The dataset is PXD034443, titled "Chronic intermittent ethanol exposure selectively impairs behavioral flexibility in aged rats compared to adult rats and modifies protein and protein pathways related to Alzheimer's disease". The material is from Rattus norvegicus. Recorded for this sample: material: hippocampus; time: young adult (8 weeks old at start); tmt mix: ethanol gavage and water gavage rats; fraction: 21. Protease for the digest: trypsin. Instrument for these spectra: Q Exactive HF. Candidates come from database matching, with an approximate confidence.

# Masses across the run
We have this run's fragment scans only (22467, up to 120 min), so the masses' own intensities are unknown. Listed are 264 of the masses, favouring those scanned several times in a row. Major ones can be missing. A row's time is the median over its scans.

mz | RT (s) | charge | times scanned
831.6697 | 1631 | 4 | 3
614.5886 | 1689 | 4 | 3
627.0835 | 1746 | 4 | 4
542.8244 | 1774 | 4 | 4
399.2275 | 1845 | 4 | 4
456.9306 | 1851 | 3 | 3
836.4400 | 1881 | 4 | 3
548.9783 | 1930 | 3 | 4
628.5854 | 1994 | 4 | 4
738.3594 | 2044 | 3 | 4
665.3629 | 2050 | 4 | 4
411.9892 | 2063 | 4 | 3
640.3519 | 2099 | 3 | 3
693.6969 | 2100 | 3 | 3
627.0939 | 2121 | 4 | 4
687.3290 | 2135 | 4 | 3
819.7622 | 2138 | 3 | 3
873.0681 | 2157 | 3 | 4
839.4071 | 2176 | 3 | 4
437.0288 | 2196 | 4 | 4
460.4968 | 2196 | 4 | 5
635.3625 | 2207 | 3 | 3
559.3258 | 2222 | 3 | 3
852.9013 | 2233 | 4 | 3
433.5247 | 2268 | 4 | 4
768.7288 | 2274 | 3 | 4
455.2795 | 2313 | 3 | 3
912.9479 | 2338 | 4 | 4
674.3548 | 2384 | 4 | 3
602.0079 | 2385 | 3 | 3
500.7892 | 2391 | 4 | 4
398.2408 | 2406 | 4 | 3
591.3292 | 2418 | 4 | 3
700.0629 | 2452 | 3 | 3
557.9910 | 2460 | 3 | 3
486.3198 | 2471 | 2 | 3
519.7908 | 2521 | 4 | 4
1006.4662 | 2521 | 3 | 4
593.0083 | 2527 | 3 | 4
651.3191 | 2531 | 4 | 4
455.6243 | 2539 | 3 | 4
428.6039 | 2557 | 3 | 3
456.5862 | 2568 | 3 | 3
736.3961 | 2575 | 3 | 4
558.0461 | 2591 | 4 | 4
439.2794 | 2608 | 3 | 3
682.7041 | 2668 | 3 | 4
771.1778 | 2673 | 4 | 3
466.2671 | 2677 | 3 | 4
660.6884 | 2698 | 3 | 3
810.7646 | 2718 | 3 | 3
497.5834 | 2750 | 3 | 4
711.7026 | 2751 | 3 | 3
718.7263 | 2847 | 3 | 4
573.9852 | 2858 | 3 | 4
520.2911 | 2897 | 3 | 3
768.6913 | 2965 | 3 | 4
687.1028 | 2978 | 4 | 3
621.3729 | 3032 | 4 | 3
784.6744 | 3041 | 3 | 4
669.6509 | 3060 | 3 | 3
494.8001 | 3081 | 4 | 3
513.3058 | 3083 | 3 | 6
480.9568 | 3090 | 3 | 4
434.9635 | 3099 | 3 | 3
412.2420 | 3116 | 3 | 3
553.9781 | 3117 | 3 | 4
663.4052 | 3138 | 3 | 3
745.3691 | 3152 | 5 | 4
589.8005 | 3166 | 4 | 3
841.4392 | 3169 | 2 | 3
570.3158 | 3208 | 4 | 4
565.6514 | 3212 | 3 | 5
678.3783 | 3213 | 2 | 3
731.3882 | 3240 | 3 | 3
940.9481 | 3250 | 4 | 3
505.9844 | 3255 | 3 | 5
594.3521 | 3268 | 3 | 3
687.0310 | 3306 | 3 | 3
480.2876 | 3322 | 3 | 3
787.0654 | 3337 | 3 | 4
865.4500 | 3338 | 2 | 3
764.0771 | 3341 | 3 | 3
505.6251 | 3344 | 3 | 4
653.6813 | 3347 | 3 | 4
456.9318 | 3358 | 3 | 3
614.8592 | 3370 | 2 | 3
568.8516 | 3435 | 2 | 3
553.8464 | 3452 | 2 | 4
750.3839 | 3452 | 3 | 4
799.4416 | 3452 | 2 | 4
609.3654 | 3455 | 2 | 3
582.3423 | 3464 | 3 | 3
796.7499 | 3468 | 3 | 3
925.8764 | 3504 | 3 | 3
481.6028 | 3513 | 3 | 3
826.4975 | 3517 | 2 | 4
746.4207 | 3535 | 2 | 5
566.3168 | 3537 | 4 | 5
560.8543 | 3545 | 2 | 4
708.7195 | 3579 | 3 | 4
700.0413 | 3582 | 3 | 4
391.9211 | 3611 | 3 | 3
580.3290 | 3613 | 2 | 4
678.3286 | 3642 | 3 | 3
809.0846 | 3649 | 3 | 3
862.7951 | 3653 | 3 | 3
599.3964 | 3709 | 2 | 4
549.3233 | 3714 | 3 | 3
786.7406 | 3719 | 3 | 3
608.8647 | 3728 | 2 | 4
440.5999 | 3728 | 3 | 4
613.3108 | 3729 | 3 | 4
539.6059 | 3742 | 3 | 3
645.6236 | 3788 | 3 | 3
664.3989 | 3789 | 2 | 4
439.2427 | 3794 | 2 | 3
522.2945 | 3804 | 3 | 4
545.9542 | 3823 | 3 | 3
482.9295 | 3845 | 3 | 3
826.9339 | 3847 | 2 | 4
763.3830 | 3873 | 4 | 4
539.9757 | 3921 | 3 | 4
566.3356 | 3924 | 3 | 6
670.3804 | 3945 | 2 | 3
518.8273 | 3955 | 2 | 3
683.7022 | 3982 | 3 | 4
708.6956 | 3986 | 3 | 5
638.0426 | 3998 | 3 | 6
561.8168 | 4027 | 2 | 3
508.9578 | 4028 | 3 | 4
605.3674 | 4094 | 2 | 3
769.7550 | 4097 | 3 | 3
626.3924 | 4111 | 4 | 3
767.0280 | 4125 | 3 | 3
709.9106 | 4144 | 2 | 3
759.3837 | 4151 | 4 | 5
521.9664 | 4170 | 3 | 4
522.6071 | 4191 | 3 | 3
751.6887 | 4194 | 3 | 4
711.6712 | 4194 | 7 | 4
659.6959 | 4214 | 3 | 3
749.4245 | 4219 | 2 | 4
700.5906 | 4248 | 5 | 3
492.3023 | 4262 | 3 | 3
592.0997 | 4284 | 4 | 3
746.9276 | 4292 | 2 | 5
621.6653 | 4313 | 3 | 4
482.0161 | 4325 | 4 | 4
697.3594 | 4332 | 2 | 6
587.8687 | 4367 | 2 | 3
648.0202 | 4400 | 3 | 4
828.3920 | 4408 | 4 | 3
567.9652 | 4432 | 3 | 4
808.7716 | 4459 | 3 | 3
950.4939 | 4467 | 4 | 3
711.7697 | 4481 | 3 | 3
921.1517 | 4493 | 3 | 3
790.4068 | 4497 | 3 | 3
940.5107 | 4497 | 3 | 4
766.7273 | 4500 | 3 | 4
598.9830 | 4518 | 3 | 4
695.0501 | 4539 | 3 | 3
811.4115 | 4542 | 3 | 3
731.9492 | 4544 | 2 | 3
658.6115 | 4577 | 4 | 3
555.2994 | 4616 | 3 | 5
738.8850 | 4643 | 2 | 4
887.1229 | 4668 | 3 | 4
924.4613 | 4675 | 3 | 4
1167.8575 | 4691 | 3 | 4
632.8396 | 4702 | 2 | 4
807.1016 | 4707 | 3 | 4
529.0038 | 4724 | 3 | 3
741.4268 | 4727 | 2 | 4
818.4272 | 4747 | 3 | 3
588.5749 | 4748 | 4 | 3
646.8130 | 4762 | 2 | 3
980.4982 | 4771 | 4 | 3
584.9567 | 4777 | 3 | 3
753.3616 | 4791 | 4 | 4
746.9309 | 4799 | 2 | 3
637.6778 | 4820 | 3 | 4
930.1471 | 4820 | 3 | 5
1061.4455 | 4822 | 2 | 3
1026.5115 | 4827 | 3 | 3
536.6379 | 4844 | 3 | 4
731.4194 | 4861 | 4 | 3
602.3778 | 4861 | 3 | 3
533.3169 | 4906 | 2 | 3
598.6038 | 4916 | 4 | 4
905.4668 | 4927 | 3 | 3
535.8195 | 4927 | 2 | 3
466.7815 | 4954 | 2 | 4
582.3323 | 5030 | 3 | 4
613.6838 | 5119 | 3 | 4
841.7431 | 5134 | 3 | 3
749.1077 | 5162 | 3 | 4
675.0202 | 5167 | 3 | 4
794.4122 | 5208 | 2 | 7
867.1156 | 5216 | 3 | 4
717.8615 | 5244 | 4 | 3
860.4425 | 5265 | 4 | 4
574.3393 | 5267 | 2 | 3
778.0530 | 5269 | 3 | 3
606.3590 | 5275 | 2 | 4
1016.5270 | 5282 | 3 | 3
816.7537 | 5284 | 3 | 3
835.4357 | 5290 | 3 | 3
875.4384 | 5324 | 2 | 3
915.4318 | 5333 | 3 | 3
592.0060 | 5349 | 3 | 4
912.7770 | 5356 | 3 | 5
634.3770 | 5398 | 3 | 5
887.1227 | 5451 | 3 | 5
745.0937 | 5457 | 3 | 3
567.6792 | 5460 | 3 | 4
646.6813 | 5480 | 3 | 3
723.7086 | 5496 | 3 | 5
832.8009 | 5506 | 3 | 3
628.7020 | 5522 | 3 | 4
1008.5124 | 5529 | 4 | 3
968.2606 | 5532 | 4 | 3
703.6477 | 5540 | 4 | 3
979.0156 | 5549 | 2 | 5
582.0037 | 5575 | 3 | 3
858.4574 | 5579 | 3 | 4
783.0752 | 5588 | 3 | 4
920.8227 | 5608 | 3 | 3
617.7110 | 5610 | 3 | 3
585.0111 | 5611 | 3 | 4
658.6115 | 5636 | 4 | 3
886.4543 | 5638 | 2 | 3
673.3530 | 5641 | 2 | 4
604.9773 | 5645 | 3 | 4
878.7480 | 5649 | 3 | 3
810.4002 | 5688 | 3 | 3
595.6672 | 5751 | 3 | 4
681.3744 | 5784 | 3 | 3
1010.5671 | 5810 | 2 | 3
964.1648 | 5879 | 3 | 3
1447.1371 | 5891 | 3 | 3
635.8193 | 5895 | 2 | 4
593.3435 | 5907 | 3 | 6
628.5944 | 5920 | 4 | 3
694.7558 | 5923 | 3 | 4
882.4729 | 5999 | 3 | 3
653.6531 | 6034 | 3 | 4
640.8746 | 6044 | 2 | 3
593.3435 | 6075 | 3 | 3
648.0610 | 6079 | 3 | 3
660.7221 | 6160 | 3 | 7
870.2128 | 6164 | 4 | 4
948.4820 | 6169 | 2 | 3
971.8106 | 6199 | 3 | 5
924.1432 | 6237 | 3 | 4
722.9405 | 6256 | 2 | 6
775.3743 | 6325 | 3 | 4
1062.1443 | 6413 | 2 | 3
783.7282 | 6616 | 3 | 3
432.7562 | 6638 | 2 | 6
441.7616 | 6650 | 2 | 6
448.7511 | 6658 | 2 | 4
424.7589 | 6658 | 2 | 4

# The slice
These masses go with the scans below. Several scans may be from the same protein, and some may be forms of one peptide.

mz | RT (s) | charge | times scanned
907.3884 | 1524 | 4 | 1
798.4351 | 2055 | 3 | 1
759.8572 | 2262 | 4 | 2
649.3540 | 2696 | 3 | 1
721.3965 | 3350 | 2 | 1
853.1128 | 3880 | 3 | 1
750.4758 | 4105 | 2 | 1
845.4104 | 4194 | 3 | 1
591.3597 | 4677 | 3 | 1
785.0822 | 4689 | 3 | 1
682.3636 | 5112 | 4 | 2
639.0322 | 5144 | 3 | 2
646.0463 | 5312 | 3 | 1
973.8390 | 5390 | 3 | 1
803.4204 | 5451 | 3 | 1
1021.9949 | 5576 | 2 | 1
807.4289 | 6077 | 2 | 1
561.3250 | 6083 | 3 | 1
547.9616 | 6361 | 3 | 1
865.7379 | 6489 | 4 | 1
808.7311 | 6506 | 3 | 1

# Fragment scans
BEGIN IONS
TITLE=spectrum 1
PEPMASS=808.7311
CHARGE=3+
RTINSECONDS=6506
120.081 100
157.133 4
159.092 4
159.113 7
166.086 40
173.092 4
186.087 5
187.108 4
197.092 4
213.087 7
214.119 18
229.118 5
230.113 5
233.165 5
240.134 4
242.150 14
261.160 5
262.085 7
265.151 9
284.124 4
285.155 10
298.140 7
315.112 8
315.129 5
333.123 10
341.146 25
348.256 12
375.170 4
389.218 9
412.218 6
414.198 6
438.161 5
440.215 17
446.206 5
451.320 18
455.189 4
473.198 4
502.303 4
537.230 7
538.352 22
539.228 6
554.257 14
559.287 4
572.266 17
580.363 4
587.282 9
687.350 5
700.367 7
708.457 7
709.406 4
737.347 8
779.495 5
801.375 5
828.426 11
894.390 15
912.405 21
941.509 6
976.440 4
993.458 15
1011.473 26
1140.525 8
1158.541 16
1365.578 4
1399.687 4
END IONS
Marked peaks: 120.08 -> imm F | 166.09 -> y1 | 1011.47 -> b10 | 341.15 -> PDQ internal | 912.41 -> b9 | 214.12 -> b2 | 572.27 -> b6 | 440.22 -> PDQV internal | 1158.54 -> b11 | 993.46 -> b10-H2O | 894.39 -> b9-H2O | 242.15 -> LQ internal | 554.26 -> b6-H2O | 285.16 -> b3 | 333.12 -> C[+57.0215]TA internal | 587.28 -> PDQVF internal | 389.22 -> FLQ internal | 265.15 -> y2 | 1140.53 -> b11-H2O | 315.11 -> C[+57.0215]TA-H2O internal | 262.09 -> C[+57.0215]T internal | 700.37 -> PDQVFL internal | 159.11 -> SV-CO internal | 213.09 -> PD internal | 414.20 -> b4 | 229.12 -> ID internal | 446.21 -> LC[+57.0215]TA internal | 261.16 -> FL internal | 186.09 -> NA internal | 315.13 -> NAE internal | 233.17 -> FL-CO internal | 375.17 -> LC[+57.0215]T internal | 197.09 -> b2-NH3 | 173.09 -> TA internal | 502.30 -> FLQL internal | 1399.69 -> b13 | 187.11 -> SV internal
Assignment: VNAEGTPDQVFLQLC[+57.0215]TAIDSVF [highly likely, 90%]
From: Adenylate kinase 5 (Ak5, A0A8I6GL77)

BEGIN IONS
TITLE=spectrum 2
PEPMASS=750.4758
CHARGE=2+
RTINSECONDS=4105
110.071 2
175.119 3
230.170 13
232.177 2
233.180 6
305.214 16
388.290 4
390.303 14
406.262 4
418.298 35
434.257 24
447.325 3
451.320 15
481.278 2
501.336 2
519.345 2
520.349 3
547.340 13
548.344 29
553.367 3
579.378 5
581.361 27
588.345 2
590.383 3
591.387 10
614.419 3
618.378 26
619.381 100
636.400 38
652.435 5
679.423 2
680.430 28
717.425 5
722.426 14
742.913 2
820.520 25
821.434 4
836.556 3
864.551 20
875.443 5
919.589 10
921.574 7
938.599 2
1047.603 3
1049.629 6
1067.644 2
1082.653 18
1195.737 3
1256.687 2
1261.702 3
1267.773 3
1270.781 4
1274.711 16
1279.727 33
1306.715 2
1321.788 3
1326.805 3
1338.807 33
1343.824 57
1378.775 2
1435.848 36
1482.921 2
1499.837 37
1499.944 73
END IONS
Marked peaks: 1499.94 -> p | 636.40 -> y3 | 418.30 -> b1 | 680.43 -> b3 | 581.36 -> b2 | 820.52 -> y5 | 864.55 -> b5 | 1082.65 -> y7 | 305.21 -> intact tag | 451.32 -> y1 | 390.30 -> a1 | 919.59 -> y6 | 921.57 -> b6 | 1049.63 -> b7 | 652.44 -> a3 | 579.38 -> y2 | 836.56 -> a5 | 553.37 -> a2
Assignment: [+304.2071]-IYVAIGQK[+304.2071] [almost certain, 98%]
From: ATP synthase F(1) complex subunit alpha, mitochondrial (Atp5f1a, P15999)

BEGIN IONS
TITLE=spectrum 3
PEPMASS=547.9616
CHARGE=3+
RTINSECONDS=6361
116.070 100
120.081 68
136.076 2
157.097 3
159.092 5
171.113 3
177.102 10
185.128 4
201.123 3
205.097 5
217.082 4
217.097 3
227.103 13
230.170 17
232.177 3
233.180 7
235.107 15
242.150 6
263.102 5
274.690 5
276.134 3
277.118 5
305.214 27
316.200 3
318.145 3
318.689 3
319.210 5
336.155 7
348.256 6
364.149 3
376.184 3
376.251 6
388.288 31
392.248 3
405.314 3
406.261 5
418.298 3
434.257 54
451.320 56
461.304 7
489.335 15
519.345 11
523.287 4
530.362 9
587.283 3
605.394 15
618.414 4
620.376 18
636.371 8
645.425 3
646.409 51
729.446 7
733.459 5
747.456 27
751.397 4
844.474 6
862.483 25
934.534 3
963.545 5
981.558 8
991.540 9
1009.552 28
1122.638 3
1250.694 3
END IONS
Marked peaks: 116.07 -> y1 | 120.08 -> imm F | 434.26 -> b1 | 646.41 -> b3 | 1009.55 -> b6 | 747.46 -> b4 | 305.21 -> intact tag | 862.48 -> b5 | 235.11 -> N[+0.9840]F-CO internal | 227.10 -> y2-H2O | 519.35 -> a2 | 177.10 -> GF-CO internal | 991.54 -> b6-H2O | 981.56 -> a6 | 729.45 -> b4-H2O | 844.47 -> b5-H2O | 242.15 -> LAG internal | 406.26 -> a1 | 277.12 -> FE internal | 263.10 -> N[+0.9840]F internal | 205.10 -> GF internal | 185.13 -> LA internal | 618.41 -> a3 | 217.08 -> TN[+0.9840] internal | 276.13 -> AGF internal | 376.18 -> N[+0.9840]FL internal | 1122.64 -> b7 | 201.12 -> VT internal | 364.15 -> TN[+0.9840]F internal | 1250.69 -> b9
Assignment: [+304.2071]-EIVTN[+0.9840]FLAGFEP [almost certain, 99%]
From: ATP synthase F(1) complex subunit alpha, mitochondrial (Atp5f1a, P15999)

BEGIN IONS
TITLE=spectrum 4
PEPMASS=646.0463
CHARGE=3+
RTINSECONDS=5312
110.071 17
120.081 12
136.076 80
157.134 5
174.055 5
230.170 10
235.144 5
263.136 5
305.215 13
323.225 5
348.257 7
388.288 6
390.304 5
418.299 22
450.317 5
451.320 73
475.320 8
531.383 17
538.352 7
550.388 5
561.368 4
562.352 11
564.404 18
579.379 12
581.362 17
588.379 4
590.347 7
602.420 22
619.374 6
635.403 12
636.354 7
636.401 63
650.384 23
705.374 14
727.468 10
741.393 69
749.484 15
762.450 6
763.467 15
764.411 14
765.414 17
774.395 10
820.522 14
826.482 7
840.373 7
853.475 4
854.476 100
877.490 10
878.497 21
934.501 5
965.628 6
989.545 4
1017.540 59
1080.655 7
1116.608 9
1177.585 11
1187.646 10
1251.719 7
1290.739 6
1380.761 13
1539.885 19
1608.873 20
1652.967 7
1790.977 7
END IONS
Against scan 2, the neutral mass is about 436.18 Da heavier. Recurring here: scan 2's b1, b2, y1, y2, y3 and y5. Shifted by that mass: scan 2's b3 to 1116.61 (b6 here).
Marked peaks: 854.48 -> b4 | 136.08 -> imm Y | 451.32 -> y1 | 741.39 -> b3 | 636.40 -> y3 | 1017.54 -> b5 | 418.30 -> b1 | 581.36 -> b2 | 749.48 -> y4 | 820.52 -> y5 | 305.22 -> intact tag | 579.38 -> y2 | 562.35 -> y2-NH3 | 1187.65 -> b7 | 1116.61 -> b6 | 826.48 -> a4 | 619.37 -> y3-NH3 | 390.30 -> a1 | 989.55 -> a5 | 561.37 -> y2-H2O
Assignment: [+304.2071]-LYC[+57.0215]IYVAIGQK[+304.2071] [almost certain, 99%]
From: ATP synthase F(1) complex subunit alpha, mitochondrial (Atp5f1a, P15999)

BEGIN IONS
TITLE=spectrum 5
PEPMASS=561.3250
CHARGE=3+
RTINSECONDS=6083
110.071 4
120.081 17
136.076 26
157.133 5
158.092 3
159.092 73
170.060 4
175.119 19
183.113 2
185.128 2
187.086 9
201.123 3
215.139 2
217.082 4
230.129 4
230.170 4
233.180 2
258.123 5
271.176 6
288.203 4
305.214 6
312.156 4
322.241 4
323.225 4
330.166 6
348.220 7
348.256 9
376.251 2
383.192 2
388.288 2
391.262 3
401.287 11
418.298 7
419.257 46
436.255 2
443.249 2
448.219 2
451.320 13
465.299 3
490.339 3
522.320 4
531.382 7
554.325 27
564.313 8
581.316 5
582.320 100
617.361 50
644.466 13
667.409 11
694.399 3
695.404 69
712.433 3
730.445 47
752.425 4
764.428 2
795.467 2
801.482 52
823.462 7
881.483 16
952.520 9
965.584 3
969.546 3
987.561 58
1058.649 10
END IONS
Marked peaks: 582.32 -> b2 | 159.09 -> imm W | 695.40 -> b3 | 987.56 -> y8 | 801.48 -> y7 | 617.36 -> y5 | 730.45 -> y6 | 419.26 -> b1 | 554.33 -> a2 | 136.08 -> imm Y | 175.12 -> y1 | 881.48 -> b4 | 667.41 -> a3 | 401.29 -> y3 | 952.52 -> b5 | 564.31 -> b2-H2O | 305.21 -> intact tag | 271.18 -> y2-NH3 | 330.17 -> LSE internal | 258.12 -> WA internal | 157.13 -> AL-CO internal | 288.20 -> y2 | 217.08 -> SE internal | 230.13 -> WA-CO internal | 312.16 -> LSE-H2O internal | 712.43 -> y6-H2O | 969.55 -> y8-H2O | 391.26 -> a1 | 158.09 -> y1-NH3 | 201.12 -> LS internal | 185.13 -> AL internal | 443.25 -> LSEI internal | 183.11 -> LS-H2O internal
Assignment: [+304.2071]-NYIWALSEILR [almost certain, 99%]
From: Neurogenic differentiation factor 1 (Neurod1, Q64289) (or a close relative)

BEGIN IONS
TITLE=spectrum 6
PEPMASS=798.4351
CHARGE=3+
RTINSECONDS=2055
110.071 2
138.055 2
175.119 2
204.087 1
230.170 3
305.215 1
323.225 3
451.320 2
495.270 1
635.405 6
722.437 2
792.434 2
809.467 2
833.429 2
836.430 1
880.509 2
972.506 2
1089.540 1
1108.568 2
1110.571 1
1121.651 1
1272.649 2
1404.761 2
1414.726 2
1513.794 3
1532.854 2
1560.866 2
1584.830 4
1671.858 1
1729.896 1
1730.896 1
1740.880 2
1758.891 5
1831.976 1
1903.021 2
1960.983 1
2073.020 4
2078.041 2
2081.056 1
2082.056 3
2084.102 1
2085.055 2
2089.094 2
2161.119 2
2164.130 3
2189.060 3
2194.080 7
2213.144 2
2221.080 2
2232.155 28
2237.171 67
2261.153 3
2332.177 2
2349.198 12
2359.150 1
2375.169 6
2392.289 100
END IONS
Marked peaks: 635.41 -> y3 | 1758.89 -> b16 | 1584.83 -> b14 | 1513.79 -> b13 | 1272.65 -> b10 | 972.51 -> b7-NH3 | 1740.88 -> b16-H2O | 1414.73 -> b12 | 451.32 -> y1 | 880.51 -> y6 | 722.44 -> y4 | 1404.76 -> y12 | 809.47 -> y5 | 792.43 -> p-H2O^3 | 1560.87 -> y13 | 1903.02 -> y17 | 833.43 -> b6 | 836.43 -> b15^2 | 1730.90 -> a16 | 305.22 -> intact tag | 1671.86 -> b15 | 495.27 -> b7^2 | 1121.65 -> y9 | 1831.98 -> y16
Assignment: [+304.2071]-GEAAAERPGEAAVASSPSK[+304.2071] [highly likely, 90%]
From: Myristoylated alanine-rich C-kinase substrate (Marcks, P30009)

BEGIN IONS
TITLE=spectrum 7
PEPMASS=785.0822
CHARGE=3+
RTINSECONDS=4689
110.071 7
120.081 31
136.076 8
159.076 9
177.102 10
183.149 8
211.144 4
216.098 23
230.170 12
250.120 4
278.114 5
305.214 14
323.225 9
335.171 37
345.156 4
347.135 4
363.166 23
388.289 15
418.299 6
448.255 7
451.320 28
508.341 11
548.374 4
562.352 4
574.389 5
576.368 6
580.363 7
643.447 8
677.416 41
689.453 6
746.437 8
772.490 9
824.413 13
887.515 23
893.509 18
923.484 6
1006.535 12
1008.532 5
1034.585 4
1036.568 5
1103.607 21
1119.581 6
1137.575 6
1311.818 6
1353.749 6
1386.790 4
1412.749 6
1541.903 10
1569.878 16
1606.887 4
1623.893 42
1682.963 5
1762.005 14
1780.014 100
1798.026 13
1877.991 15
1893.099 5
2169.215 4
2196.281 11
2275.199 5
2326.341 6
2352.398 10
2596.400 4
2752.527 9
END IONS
Marked peaks: -
Assignment: no confident match

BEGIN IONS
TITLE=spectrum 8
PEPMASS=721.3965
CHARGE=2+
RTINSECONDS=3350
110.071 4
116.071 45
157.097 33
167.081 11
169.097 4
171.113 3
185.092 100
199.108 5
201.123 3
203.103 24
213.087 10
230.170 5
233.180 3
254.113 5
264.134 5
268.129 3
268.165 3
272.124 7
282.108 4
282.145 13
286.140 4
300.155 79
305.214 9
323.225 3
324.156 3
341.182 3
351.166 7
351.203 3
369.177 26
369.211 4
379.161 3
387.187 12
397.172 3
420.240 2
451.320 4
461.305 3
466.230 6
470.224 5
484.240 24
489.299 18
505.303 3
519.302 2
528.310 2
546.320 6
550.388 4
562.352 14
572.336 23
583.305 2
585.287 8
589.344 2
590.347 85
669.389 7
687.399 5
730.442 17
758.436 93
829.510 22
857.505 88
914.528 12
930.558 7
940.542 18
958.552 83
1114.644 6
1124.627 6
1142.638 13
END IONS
Marked peaks: 185.09 -> y2-H2O | 758.44 -> b5 | 857.51 -> b6 | 590.35 -> b3 | 958.55 -> b7 | 300.16 -> y3 | 116.07 -> y1 | 369.18 -> y4-H2O | 203.10 -> y2 | 484.24 -> y5 | 572.34 -> b3-H2O | 829.51 -> a6 | 940.54 -> b7-H2O | 489.30 -> b2 | 730.44 -> a5 | 562.35 -> a3 | 1142.64 -> b9 | 282.15 -> y3-H2O | 387.19 -> y4 | 305.21 -> intact tag | 585.29 -> y6 | 669.39 -> b4-H2O | 930.56 -> a7 | 272.12 -> SPS internal | 466.23 -> y5-H2O | 1114.64 -> a9 | 1124.63 -> b9-H2O | 199.11 -> TP internal | 687.40 -> b4 | 254.11 -> SPS-H2O internal | 169.10 -> PA internal | 369.21 -> TPAV internal | 286.14 -> STP internal | 268.13 -> STP-H2O internal | 268.17 -> PAV internal | 461.31 -> a2 | 171.11 -> AV internal | 201.12 -> VT internal
Assignment: [+304.2071]-PSTPAVTPSPSP [almost certain, 99%]
From: Copine-6 (Cpne6, A6KH05)

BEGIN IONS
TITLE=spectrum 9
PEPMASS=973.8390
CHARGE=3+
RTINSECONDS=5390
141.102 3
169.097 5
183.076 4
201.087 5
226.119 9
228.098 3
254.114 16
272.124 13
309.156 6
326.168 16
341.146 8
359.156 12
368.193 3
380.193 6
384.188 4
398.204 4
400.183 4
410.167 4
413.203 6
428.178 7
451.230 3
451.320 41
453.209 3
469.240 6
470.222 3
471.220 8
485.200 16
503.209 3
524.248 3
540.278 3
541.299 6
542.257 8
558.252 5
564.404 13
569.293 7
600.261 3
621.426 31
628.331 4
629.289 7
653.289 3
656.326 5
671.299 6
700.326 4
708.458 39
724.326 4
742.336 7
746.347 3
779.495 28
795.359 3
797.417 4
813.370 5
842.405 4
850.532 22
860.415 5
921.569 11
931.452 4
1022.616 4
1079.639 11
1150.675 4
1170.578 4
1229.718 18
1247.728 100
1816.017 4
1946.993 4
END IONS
Marked peaks: 1247.73 -> y11 | 451.32 -> y1 | 708.46 -> y4 | 621.43 -> y3 | 779.50 -> y5 | 850.53 -> y6 | 1229.72 -> y11-H2O | 254.11 -> b3-H2O | 485.20 -> b6-H2O | 564.40 -> y2 | 272.12 -> b3 | 359.16 -> b4 | 921.57 -> y7 | 1079.64 -> y9 | 226.12 -> GPA internal | 341.15 -> b4-H2O | 569.29 -> PLDSGV internal | 428.18 -> b5-H2O | 742.34 -> b9 | 413.20 -> SPLD internal | 671.30 -> b8 | 469.24 -> PAGTAA internal | 813.37 -> b10 | 169.10 -> PA internal | 201.09 -> b2 | 398.20 -> PAGTA internal | 183.08 -> b2-H2O | 1022.62 -> y8 | 1816.02 -> y17 | 1150.68 -> y10 | 724.33 -> b9-H2O | 653.29 -> b8-H2O | 795.36 -> b10-H2O | 600.26 -> b7 | 470.22 -> PLDSG internal | 503.21 -> b6 | 141.10 -> PA-CO internal | 368.19 -> PAAAG internal
Assignment: [+42.0106]-ASASSGPAAAGFSPLDSGVPAGTAAASGIK[+304.2071] [almost certain, 99%]
From: 1-phosphatidylinositol-4-phosphate 5-kinase (Pip5k1a, A6K2U4)

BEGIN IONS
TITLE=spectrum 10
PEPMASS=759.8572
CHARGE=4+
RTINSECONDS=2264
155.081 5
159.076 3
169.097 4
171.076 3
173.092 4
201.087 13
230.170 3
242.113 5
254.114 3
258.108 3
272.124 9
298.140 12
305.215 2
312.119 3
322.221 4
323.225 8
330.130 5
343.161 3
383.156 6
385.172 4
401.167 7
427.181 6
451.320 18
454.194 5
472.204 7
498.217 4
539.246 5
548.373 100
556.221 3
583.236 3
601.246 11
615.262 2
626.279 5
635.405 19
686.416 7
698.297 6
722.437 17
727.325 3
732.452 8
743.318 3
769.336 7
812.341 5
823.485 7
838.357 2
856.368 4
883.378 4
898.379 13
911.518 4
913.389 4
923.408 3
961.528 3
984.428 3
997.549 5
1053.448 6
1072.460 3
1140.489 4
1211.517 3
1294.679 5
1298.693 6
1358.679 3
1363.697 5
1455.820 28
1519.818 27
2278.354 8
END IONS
Marked peaks: 548.37 -> y2 | 635.41 -> y3 | 451.32 -> y1 | 722.44 -> y4 | 898.38 -> b9 | 201.09 -> b2 | 298.14 -> AEP internal | 601.25 -> b6 | 272.12 -> b3 | 472.20 -> b5 | 769.34 -> b8 | 823.49 -> y5 | 401.17 -> b4 | 383.16 -> b4-H2O | 427.18 -> EAEP internal | 698.30 -> b7 | 997.55 -> y7 | 539.25 -> PAEPGS internal | 242.11 -> PGS internal | 454.19 -> b5-H2O | 155.08 -> PG internal | 330.13 -> EAE internal | 385.17 -> PSAE internal | 169.10 -> PA internal | 173.09 -> a2 | 583.24 -> b6-H2O | 258.11 -> EGA internal | 312.12 -> EAE-H2O internal | 254.11 -> b3-H2O | 159.08 -> SA internal | 343.16 -> AAEA internal | 305.22 -> intact tag | 615.26 -> PSAETE internal
Assignment: EAAEAEPAEPGSPSAETEGASASSTSSPK[+304.2071] [almost certain, 99%]
From: Myristoylated alanine-rich C-kinase substrate (Marcks, P30009)

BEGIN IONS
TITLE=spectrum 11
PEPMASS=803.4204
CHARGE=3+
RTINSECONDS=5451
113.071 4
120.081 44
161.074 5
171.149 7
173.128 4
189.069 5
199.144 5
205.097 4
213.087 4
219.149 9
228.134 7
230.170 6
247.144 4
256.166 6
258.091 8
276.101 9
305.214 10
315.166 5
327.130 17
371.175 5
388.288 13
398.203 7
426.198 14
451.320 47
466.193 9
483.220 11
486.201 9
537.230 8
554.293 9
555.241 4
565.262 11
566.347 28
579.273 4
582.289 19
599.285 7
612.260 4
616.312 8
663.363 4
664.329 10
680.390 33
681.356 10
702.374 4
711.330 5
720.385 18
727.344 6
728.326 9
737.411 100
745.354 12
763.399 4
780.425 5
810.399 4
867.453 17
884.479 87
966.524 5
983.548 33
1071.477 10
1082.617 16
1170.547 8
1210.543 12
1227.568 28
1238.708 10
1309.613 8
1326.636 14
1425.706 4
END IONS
Marked peaks: 737.41 -> y4 | 884.48 -> y5 | 451.32 -> y1 | 120.08 -> imm F | 983.55 -> y6 | 680.39 -> y3 | 566.35 -> y2 | 1227.57 -> b12 | 582.29 -> PDNVGV internal | 720.39 -> y4-NH3 | 867.45 -> y5-NH3 | 327.13 -> PDN internal | 1082.62 -> y7 | 1326.64 -> b13 | 426.20 -> PDNV internal | 1210.54 -> b12-NH3 | 745.35 -> b7 | 483.22 -> PDNVG internal | 1071.48 -> b10 | 305.21 -> intact tag | 1238.71 -> y9 | 486.20 -> b5-NH3 | 728.33 -> b7-NH3 | 276.10 -> b3 | 219.15 -> VF-CO internal | 1309.61 -> b13-NH3 | 1170.55 -> b11 | 258.09 -> b3-H2O | 616.31 -> b6 | 171.15 -> VV-CO internal | 599.29 -> b6-NH3 | 228.13 -> LN internal | 256.17 -> VGV internal | 727.34 -> b7-H2O | 966.52 -> y6-NH3 | 161.07 -> a2 | 189.07 -> b2 | 371.18 -> b4-H2O | 199.14 -> VV internal | 315.17 -> SLN internal | 205.10 -> FG internal | 1425.71 -> b14 | 213.09 -> PD internal | 663.36 -> y3-NH3 | 247.14 -> VF internal
Assignment: GMSLNLEPDNVGVVVFGNDK[+304.2071] [almost certain, 99%]
From: ATP synthase F(1) complex subunit alpha, mitochondrial (Atp5f1a, P15999)

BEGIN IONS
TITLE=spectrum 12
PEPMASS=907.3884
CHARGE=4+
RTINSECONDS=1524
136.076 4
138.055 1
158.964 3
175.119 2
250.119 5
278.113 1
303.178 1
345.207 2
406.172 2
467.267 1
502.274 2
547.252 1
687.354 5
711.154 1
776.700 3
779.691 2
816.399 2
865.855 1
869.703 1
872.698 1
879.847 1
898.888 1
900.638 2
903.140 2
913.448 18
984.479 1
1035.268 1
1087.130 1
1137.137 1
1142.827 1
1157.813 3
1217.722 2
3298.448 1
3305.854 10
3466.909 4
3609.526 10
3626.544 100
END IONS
Marked peaks: -
Assignment: no reliable match

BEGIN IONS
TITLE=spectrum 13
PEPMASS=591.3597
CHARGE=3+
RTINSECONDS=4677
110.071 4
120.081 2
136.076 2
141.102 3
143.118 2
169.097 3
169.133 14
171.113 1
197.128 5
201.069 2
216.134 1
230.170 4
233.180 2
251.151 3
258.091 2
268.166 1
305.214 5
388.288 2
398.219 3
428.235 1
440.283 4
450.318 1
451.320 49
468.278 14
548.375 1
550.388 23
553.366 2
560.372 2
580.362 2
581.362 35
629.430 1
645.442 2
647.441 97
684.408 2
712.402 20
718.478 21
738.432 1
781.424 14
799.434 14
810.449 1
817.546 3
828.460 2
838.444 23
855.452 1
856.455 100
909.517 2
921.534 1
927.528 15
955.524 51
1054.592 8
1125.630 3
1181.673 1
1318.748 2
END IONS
Marked peaks: 856.46 -> b5 | 647.44 -> y3 | 955.52 -> b6 | 451.32 -> y1 | 581.36 -> b2 | 838.44 -> b5-H2O | 550.39 -> y2 | 718.48 -> y4 | 712.40 -> b3 | 927.53 -> a6 | 468.28 -> b1 | 169.13 -> PV-CO internal | 781.42 -> b4-H2O | 799.43 -> b4 | 1054.59 -> b7 | 305.21 -> intact tag | 197.13 -> PV internal | 440.28 -> a1 | 141.10 -> AP-CO internal | 817.55 -> y5 | 169.10 -> AP internal | 1125.63 -> b8 | 136.08 -> imm Y | 828.46 -> a5 | 553.37 -> a2 | 143.12 -> VA-CO internal | 684.41 -> a3 | 171.11 -> VA internal | 629.43 -> y3-H2O | 268.17 -> VAP internal
Assignment: [+304.2071]-YLMSGVVAPVK[+304.2071] [almost certain, 99%]
From: Non-lysosomal glucosylceramidase (Gba2, Q5M868)

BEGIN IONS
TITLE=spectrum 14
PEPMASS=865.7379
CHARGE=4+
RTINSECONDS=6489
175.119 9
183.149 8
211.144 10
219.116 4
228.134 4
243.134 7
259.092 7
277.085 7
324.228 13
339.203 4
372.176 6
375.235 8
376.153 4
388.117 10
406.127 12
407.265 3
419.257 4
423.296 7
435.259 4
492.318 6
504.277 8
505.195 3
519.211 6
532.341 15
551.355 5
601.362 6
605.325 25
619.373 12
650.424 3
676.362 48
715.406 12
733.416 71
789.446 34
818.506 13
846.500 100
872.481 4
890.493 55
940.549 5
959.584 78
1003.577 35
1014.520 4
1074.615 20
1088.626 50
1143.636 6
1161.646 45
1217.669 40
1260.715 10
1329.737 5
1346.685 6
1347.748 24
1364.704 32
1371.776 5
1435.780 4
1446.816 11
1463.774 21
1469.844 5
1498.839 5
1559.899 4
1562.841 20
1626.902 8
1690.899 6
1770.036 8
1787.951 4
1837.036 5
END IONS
Marked peaks: 846.50 -> b6 | 959.58 -> b7 | 733.42 -> b5 | 890.49 -> y8 | 1088.63 -> b8 | 676.36 -> y6 | 1161.65 -> y11 | 1217.67 -> b9 | 1003.58 -> y9 | 789.45 -> y7 | 1364.70 -> b10 | 605.33 -> y5 | 1347.75 -> y13 | 1463.77 -> b11 | 1074.62 -> y10 | 1562.84 -> b12 | 532.34 -> b3 | 818.51 -> a6 | 324.23 -> PLL internal | 406.13 -> EEM[+15.9949] internal | 619.37 -> b4 | 715.41 -> b5-H2O | 1446.82 -> y14 | 211.14 -> PL internal | 388.12 -> EEM[+15.9949]-H2O internal | 1260.72 -> y12 | 175.12 -> y1 | 1626.90 -> b13-CH4SO | 504.28 -> y4 | 1770.04 -> y17 | 183.15 -> PL-CO internal | 375.24 -> y3 | 423.30 -> PLLV internal | 259.09 -> EE internal | 243.13 -> LE internal | 277.09 -> EM[+15.9949] internal | 601.36 -> b4-H2O | 372.18 -> LEE internal | 519.21 -> LEEM[+15.9949] internal | 1143.64 -> y11-H2O | 1346.69 -> b10-H2O | 1690.90 -> b13 | 1329.74 -> y13-H2O | 1498.84 -> b12-CH4SO | 940.55 -> y18-H2O^2 | 1837.04 -> b15-CH4SO | 1559.90 -> y15 | 419.26 -> b2 | 339.20 -> QPL internal | 1435.78 -> a11 | 872.48 -> y8-H2O | 376.15 -> EM[+15.9949]V internal | 1787.95 -> b14 | 228.13 -> NI internal | 505.20 -> EEM[+15.9949]V internal
Assignment: [+304.2071]-GGISNILEEM[+15.9949]VVQPLLVSVSALTLATETVR [almost certain, 99%]
From: T-complex protein 1 subunit delta (Cct4, Q7TPB1)

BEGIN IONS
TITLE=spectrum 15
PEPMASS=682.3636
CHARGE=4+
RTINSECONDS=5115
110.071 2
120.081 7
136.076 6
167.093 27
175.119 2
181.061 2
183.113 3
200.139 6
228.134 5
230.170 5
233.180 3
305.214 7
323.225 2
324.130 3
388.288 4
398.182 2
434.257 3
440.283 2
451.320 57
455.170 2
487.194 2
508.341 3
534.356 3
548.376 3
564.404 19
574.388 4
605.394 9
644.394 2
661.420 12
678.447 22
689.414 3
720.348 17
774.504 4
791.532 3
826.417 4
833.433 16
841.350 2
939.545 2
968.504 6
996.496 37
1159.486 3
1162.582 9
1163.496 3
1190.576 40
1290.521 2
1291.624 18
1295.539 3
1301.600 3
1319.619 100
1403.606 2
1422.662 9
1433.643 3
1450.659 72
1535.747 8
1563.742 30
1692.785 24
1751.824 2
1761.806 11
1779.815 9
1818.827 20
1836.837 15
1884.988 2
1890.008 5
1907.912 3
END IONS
Marked peaks: -
Assignment: none found

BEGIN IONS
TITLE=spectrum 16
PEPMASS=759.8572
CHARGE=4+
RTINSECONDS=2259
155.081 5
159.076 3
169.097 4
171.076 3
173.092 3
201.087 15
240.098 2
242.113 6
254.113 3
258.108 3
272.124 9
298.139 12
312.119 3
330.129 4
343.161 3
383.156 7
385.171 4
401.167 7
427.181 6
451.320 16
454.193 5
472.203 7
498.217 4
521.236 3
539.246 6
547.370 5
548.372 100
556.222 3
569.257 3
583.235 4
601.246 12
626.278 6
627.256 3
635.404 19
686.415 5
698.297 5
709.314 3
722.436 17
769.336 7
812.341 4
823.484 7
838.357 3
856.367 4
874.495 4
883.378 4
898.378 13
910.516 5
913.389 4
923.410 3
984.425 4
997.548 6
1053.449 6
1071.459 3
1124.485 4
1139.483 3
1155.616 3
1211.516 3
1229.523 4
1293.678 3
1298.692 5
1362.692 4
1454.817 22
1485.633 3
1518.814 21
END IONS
The same precursor as scan 10 and at about the same time. The peaks in common include scan 10's b8, b9, y1, y2, y3, y4, y5 and y7.
Marked peaks: 548.37 -> y2 | 635.40 -> y3 | 722.44 -> y4 | 451.32 -> y1 | 201.09 -> b2 | 898.38 -> b9 | 298.14 -> AEP internal | 601.25 -> b6 | 272.12 -> b3 | 401.17 -> b4 | 769.34 -> b8 | 472.20 -> b5 | 823.48 -> y5 | 383.16 -> b4-H2O | 427.18 -> EAEP internal | 242.11 -> PGS internal | 997.55 -> y7 | 539.25 -> PAEPGS internal | 910.52 -> y6 | 698.30 -> b7 | 454.19 -> b5-H2O | 155.08 -> PG internal | 385.17 -> PSAE internal | 330.13 -> EAE internal | 583.24 -> b6-H2O | 169.10 -> PA internal | 254.11 -> b3-H2O | 312.12 -> EAE-H2O internal | 1139.48 -> b12 | 173.09 -> a2 | 258.11 -> EGA internal | 1155.62 -> y9 | 159.08 -> SA internal | 343.16 -> AAEA internal | 240.10 -> EGA-H2O internal
Assignment: EAAEAEPAEPGSPSAETEGASASSTSSPK[+304.2071] [almost certain, 99%]
From: Myristoylated alanine-rich C-kinase substrate (Marcks, P30009)

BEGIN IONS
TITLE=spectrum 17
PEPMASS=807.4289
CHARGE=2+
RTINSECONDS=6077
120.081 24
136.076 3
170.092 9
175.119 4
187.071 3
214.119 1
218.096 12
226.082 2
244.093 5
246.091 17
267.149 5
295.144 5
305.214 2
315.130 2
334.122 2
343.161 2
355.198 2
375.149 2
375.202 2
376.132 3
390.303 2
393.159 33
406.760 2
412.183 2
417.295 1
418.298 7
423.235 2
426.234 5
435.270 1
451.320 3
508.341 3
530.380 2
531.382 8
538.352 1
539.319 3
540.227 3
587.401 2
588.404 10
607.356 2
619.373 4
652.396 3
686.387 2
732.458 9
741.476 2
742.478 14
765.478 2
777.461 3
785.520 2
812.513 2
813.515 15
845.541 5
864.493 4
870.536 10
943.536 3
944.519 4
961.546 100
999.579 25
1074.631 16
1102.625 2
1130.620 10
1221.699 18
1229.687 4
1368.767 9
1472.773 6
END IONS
Marked peaks: 961.55 -> y9 | 393.16 -> b3 | 120.08 -> imm F | 1221.70 -> y11 | 246.09 -> b2 | 1074.63 -> y10 | 218.10 -> a2 | 1368.77 -> y12 | 426.23 -> PSGLA internal | 295.14 -> FF internal | 267.15 -> FF-CO internal | 864.49 -> y8 | 175.12 -> y1 | 944.52 -> y9-NH3 | 539.32 -> PSGLAI internal | 540.23 -> b4 | 943.54 -> y9-H2O | 777.46 -> y7 | 376.13 -> b3-NH3 | 375.15 -> b3-H2O | 355.20 -> IPSG internal | 423.24 -> y3 | 607.36 -> y5
Assignment: NMFFIPSGLAIFTR [almost certain, 99%]
From: Constitutive coactivator of peroxisome proliferator-activated receptor gamma (Fam120b, A0A0G2K8J8)

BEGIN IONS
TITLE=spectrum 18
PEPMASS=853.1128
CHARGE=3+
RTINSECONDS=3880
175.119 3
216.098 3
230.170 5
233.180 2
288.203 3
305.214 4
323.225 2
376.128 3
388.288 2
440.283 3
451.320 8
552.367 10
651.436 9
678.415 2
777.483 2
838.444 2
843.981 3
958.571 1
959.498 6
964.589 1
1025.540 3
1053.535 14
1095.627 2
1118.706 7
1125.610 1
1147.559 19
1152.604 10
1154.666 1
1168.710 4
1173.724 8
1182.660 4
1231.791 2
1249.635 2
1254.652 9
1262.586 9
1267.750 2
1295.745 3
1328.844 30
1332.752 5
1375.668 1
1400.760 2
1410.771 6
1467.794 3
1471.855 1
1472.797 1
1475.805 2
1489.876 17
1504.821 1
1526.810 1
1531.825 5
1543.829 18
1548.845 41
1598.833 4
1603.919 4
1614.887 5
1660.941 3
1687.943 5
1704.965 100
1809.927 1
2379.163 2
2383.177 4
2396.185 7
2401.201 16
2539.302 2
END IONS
Marked peaks: 1147.56 -> y10 | 1262.59 -> y11 | 1410.77 -> b7 | 959.50 -> y8 | 1182.66 -> b5 | 1598.83 -> b9 | 305.21 -> intact tag | 288.20 -> y2 | 1467.79 -> b8 | 1295.75 -> b6 | 175.12 -> y1 | 1095.63 -> b4 | 1267.75 -> a6 | 1809.93 -> b11 | 1154.67 -> a5 | 1375.67 -> y12
Assignment: [+304.2071]-K[+304.2071]DENSIN[+0.9840]GMPNMTVELR [highly likely, 90%]
From: Glycogen debranching enzyme (Agl, A6HVA9)

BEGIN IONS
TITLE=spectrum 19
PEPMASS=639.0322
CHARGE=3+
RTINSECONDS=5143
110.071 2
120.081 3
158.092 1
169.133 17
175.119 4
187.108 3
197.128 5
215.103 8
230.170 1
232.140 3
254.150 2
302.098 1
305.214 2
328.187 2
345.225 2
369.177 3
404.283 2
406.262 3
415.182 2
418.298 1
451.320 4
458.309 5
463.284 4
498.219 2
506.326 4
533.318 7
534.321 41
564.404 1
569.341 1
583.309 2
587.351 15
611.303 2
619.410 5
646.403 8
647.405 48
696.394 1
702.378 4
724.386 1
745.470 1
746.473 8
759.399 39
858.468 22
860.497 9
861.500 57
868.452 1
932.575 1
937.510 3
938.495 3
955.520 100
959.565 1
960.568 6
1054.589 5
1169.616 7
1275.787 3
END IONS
Marked peaks: 955.52 -> y9 | 861.50 -> b6 | 647.41 -> b4 | 534.32 -> b3 | 759.40 -> y7 | 858.47 -> y8 | 169.13 -> VP-CO internal | 587.35 -> y5 | 215.10 -> VD internal | 746.47 -> b5 | 1169.62 -> y11 | 960.57 -> b7 | 1054.59 -> y10 | 197.13 -> VP internal | 458.31 -> y4 | 619.41 -> a4 | 702.38 -> y6 | 175.12 -> y1 | 463.28 -> b2 | 506.33 -> a3 | 187.11 -> VD-CO internal | 938.50 -> y9-NH3 | 369.18 -> PVGD internal | 232.14 -> y2 | 406.26 -> b1 | 937.51 -> y9-H2O | 611.30 -> PVGDEL internal | 498.22 -> PVGDE internal | 328.19 -> IVD internal | 345.23 -> y3 | 415.18 -> GDEL internal | 305.21 -> intact tag | 254.15 -> PVG internal | 932.58 -> a7 | 302.10 -> GDE internal | 158.09 -> y1-NH3 | 569.34 -> y5-H2O
Assignment: [+304.2071]-TGAIVDVPVGDELLGR [almost certain, 99%]
From: ATP synthase F(1) complex subunit alpha, mitochondrial (Atp5f1a, P15999)

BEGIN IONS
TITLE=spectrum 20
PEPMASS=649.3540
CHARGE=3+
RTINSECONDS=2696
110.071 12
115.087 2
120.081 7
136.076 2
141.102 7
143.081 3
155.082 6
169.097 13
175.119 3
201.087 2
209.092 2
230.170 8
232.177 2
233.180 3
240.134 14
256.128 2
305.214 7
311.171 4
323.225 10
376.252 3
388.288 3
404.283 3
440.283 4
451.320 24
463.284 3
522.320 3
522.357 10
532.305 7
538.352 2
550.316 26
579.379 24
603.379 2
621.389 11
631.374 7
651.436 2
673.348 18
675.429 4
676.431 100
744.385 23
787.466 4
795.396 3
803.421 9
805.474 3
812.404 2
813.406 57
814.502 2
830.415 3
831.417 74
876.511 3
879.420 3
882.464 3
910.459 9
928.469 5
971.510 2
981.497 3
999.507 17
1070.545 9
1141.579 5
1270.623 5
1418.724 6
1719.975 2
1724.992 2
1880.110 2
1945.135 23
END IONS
Marked peaks: 676.43 -> y4 | 831.42 -> b6 | 813.41 -> b6-H2O | 579.38 -> y3 | 451.32 -> y1 | 744.39 -> b5 | 673.35 -> b4 | 999.51 -> b8 | 240.13 -> PAA internal | 169.10 -> PA internal | 522.36 -> y2 | 910.46 -> b7-H2O | 1070.55 -> b9 | 803.42 -> a6 | 141.10 -> PA-CO internal | 305.21 -> intact tag | 155.08 -> PG internal | 1141.58 -> b10 | 1270.62 -> b11 | 928.47 -> b7 | 311.17 -> PAAA internal | 787.47 -> y5-H2O | 805.47 -> y5 | 404.28 -> b1 | 876.51 -> y6 | 143.08 -> AA internal | 981.50 -> b8-H2O | 115.09 -> AA-CO internal | 256.13 -> ASP internal | 201.09 -> AE internal | 971.51 -> a8
Assignment: [+304.2071]-VN[-17.0265]GDASPAAAEPGAK[+304.2071] [more likely than not, 70%]
From: Myristoylated alanine-rich C-kinase substrate (Marcks, P30009), if the peptide is right

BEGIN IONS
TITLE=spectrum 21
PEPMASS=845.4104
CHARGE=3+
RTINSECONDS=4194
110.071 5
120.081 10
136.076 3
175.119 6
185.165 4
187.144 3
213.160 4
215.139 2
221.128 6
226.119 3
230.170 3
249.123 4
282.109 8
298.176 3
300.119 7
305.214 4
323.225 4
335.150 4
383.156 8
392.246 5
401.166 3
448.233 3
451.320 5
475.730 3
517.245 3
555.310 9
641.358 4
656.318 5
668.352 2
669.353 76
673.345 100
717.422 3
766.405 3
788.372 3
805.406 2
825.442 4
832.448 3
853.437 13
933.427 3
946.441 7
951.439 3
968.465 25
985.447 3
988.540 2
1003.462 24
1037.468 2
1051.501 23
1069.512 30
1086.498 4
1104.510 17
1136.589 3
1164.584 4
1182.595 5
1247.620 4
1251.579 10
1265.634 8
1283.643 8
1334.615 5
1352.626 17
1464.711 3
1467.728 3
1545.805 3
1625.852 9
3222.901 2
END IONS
Marked peaks: 673.35 -> y5 | 669.35 -> b3 | 1069.51 -> b7 | 968.47 -> b6 | 1003.46 -> y9 | 1051.50 -> b7-H2O | 1104.51 -> y10 | 1352.63 -> y12 | 853.44 -> b5 | 1251.58 -> y11 | 120.08 -> imm F | 555.31 -> b2 | 1283.64 -> b9 | 1265.63 -> b9-H2O | 282.11 -> PSD-H2O internal | 946.44 -> y8 | 300.12 -> PSD internal | 175.12 -> y1 | 221.13 -> TF-CO internal | 656.32 -> y5-NH3 | 1182.60 -> b8 | 1334.62 -> y12-H2O | 392.25 -> b1 | 1164.58 -> b8-H2O | 825.44 -> a5 | 1086.50 -> y10-H2O | 335.15 -> y2 | 641.36 -> a3 | 305.21 -> intact tag | 249.12 -> TF internal | 226.12 -> PQ internal | 985.45 -> y9-H2O | 187.14 -> TI-CO internal | 951.44 -> b6-NH3 | 766.41 -> b4 | 401.17 -> PSDT internal | 788.37 -> y6 | 448.23 -> y3 | 136.08 -> imm Y | 215.14 -> TI internal
Assignment: [+304.2071]-SYNPSDTITFTGTGDPQLC[+57.0215]R [almost certain, 99%]
From: Ectonucleoside triphosphate diphosphohydrolase 3 (Entpd3, A0A0G2K5S7)

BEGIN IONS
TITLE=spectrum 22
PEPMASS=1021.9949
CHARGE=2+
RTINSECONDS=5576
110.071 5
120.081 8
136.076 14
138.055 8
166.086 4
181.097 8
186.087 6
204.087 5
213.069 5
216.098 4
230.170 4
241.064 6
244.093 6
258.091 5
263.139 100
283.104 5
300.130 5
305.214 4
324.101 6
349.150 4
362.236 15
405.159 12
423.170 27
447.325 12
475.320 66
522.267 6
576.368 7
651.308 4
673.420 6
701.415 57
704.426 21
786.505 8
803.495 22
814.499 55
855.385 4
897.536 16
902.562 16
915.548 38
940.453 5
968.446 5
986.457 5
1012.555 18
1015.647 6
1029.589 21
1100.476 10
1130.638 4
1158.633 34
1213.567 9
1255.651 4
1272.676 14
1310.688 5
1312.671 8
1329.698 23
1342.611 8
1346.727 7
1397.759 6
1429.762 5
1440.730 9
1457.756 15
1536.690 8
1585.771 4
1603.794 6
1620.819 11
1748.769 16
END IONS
Marked peaks: 263.14 -> y2 | 475.32 -> b2 | 701.42 -> b4 | 814.50 -> b5 | 915.55 -> b6 | 1158.63 -> b8 | 423.17 -> y3 | 1329.70 -> b10 | 1029.59 -> b7 | 1012.56 -> b7-NH3 | 897.54 -> b6-H2O | 362.24 -> b1 | 1457.76 -> b11 | 1272.68 -> b9 | 136.08 -> imm Y | 447.33 -> a2 | 405.16 -> y3-H2O | 1620.82 -> b12 | 1440.73 -> b11-NH3 | 120.08 -> imm F | 786.51 -> a5 | 1312.67 -> b10-NH3 | 186.09 -> GQ internal | 1603.79 -> b12-NH3 | 673.42 -> a4 | 244.09 -> NE internal | 324.10 -> YC[+57.0215] internal | 258.09 -> C[+57.0215]P internal | 300.13 -> NGQ internal | 1429.76 -> a11 | 216.10 -> TN internal | 1255.65 -> b9-NH3 | 349.15 -> GQY internal | 1130.64 -> a8 | 166.09 -> y1 | 305.21 -> intact tag
Assignment: [+304.2071]-GLPELTNENGQYC[+57.0215]PF [almost certain, 99%]
From: Glycogen debranching enzyme (Agl, A6HVA9)

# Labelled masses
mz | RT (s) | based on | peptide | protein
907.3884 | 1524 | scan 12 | unlabelled | -
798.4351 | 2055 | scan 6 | [+304.2071]-GEAAAERPGEAAVASSPSK[+304.2071] | Marcks
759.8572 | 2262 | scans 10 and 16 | EAAEAEPAEPGSPSAETEGASASSTSSPK[+304.2071] | Marcks
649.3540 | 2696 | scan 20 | [+304.2071]-VN[-17.0265]GDASPAAAEPGAK[+304.2071] (uncertain) | Marcks, if the peptide is right
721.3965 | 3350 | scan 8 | [+304.2071]-PSTPAVTPSPSP | Cpne6
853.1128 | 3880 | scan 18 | [+304.2071]-K[+304.2071]DENSIN[+0.9840]GMPNMTVELR | Agl
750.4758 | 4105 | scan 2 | [+304.2071]-IYVAIGQK[+304.2071] | Atp5f1a
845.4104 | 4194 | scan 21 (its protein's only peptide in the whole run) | [+304.2071]-SYNPSDTITFTGTGDPQLC[+57.0215]R | Entpd3 (rests on one peptide)
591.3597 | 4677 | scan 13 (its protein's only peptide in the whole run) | [+304.2071]-YLMSGVVAPVK[+304.2071] | Gba2 (rests on one peptide)
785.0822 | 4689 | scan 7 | unlabelled | -
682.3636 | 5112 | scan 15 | unlabelled | -
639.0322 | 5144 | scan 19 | [+304.2071]-TGAIVDVPVGDELLGR | Atp5f1a
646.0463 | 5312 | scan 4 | [+304.2071]-LYC[+57.0215]IYVAIGQK[+304.2071] | Atp5f1a
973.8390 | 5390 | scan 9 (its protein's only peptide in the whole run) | [+42.0106]-ASASSGPAAAGFSPLDSGVPAGTAAASGIK[+304.2071] | Pip5k1a (rests on one peptide)
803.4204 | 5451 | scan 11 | GMSLNLEPDNVGVVVFGNDK[+304.2071] | Atp5f1a
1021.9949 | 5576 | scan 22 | [+304.2071]-GLPELTNENGQYC[+57.0215]PF | Agl
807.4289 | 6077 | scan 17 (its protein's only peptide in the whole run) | NMFFIPSGLAIFTR | Fam120b (rests on one peptide)
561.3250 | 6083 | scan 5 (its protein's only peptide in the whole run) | [+304.2071]-NYIWALSEILR | Neurod1 (or a close relative) (rests on one peptide)
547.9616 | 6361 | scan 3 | [+304.2071]-EIVTN[+0.9840]FLAGFEP | Atp5f1a
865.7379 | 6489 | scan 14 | [+304.2071]-GGISNILEEM[+15.9949]VVQPLLVSVSALTLATETVR | Cct4
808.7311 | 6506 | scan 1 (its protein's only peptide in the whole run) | VNAEGTPDQVFLQLC[+57.0215]TAIDSVF | Ak5 (rests on one peptide)

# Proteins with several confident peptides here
- Scans 2, 3, 4, 11 and 19: 5 peptides of ATP synthase F(1) complex subunit alpha, mitochondrial (Atp5f1a, P15999). These scans cover residues 104-123, 134-149, 242-252 and 542-553 of its 553 residues.
- Scans 6, 10 and 16: 2 peptides of Myristoylated alanine-rich C-kinase substrate (Marcks, P30009). These scans cover residues 12-30 and 102-130 of its 309 residues. Scan 20 may belong here too.
- Scans 18 and 22: 2 peptides of Glycogen debranching enzyme (Agl, A6HVA9). These scans cover residues 791-807 and 1499-1513 of its 1532 residues.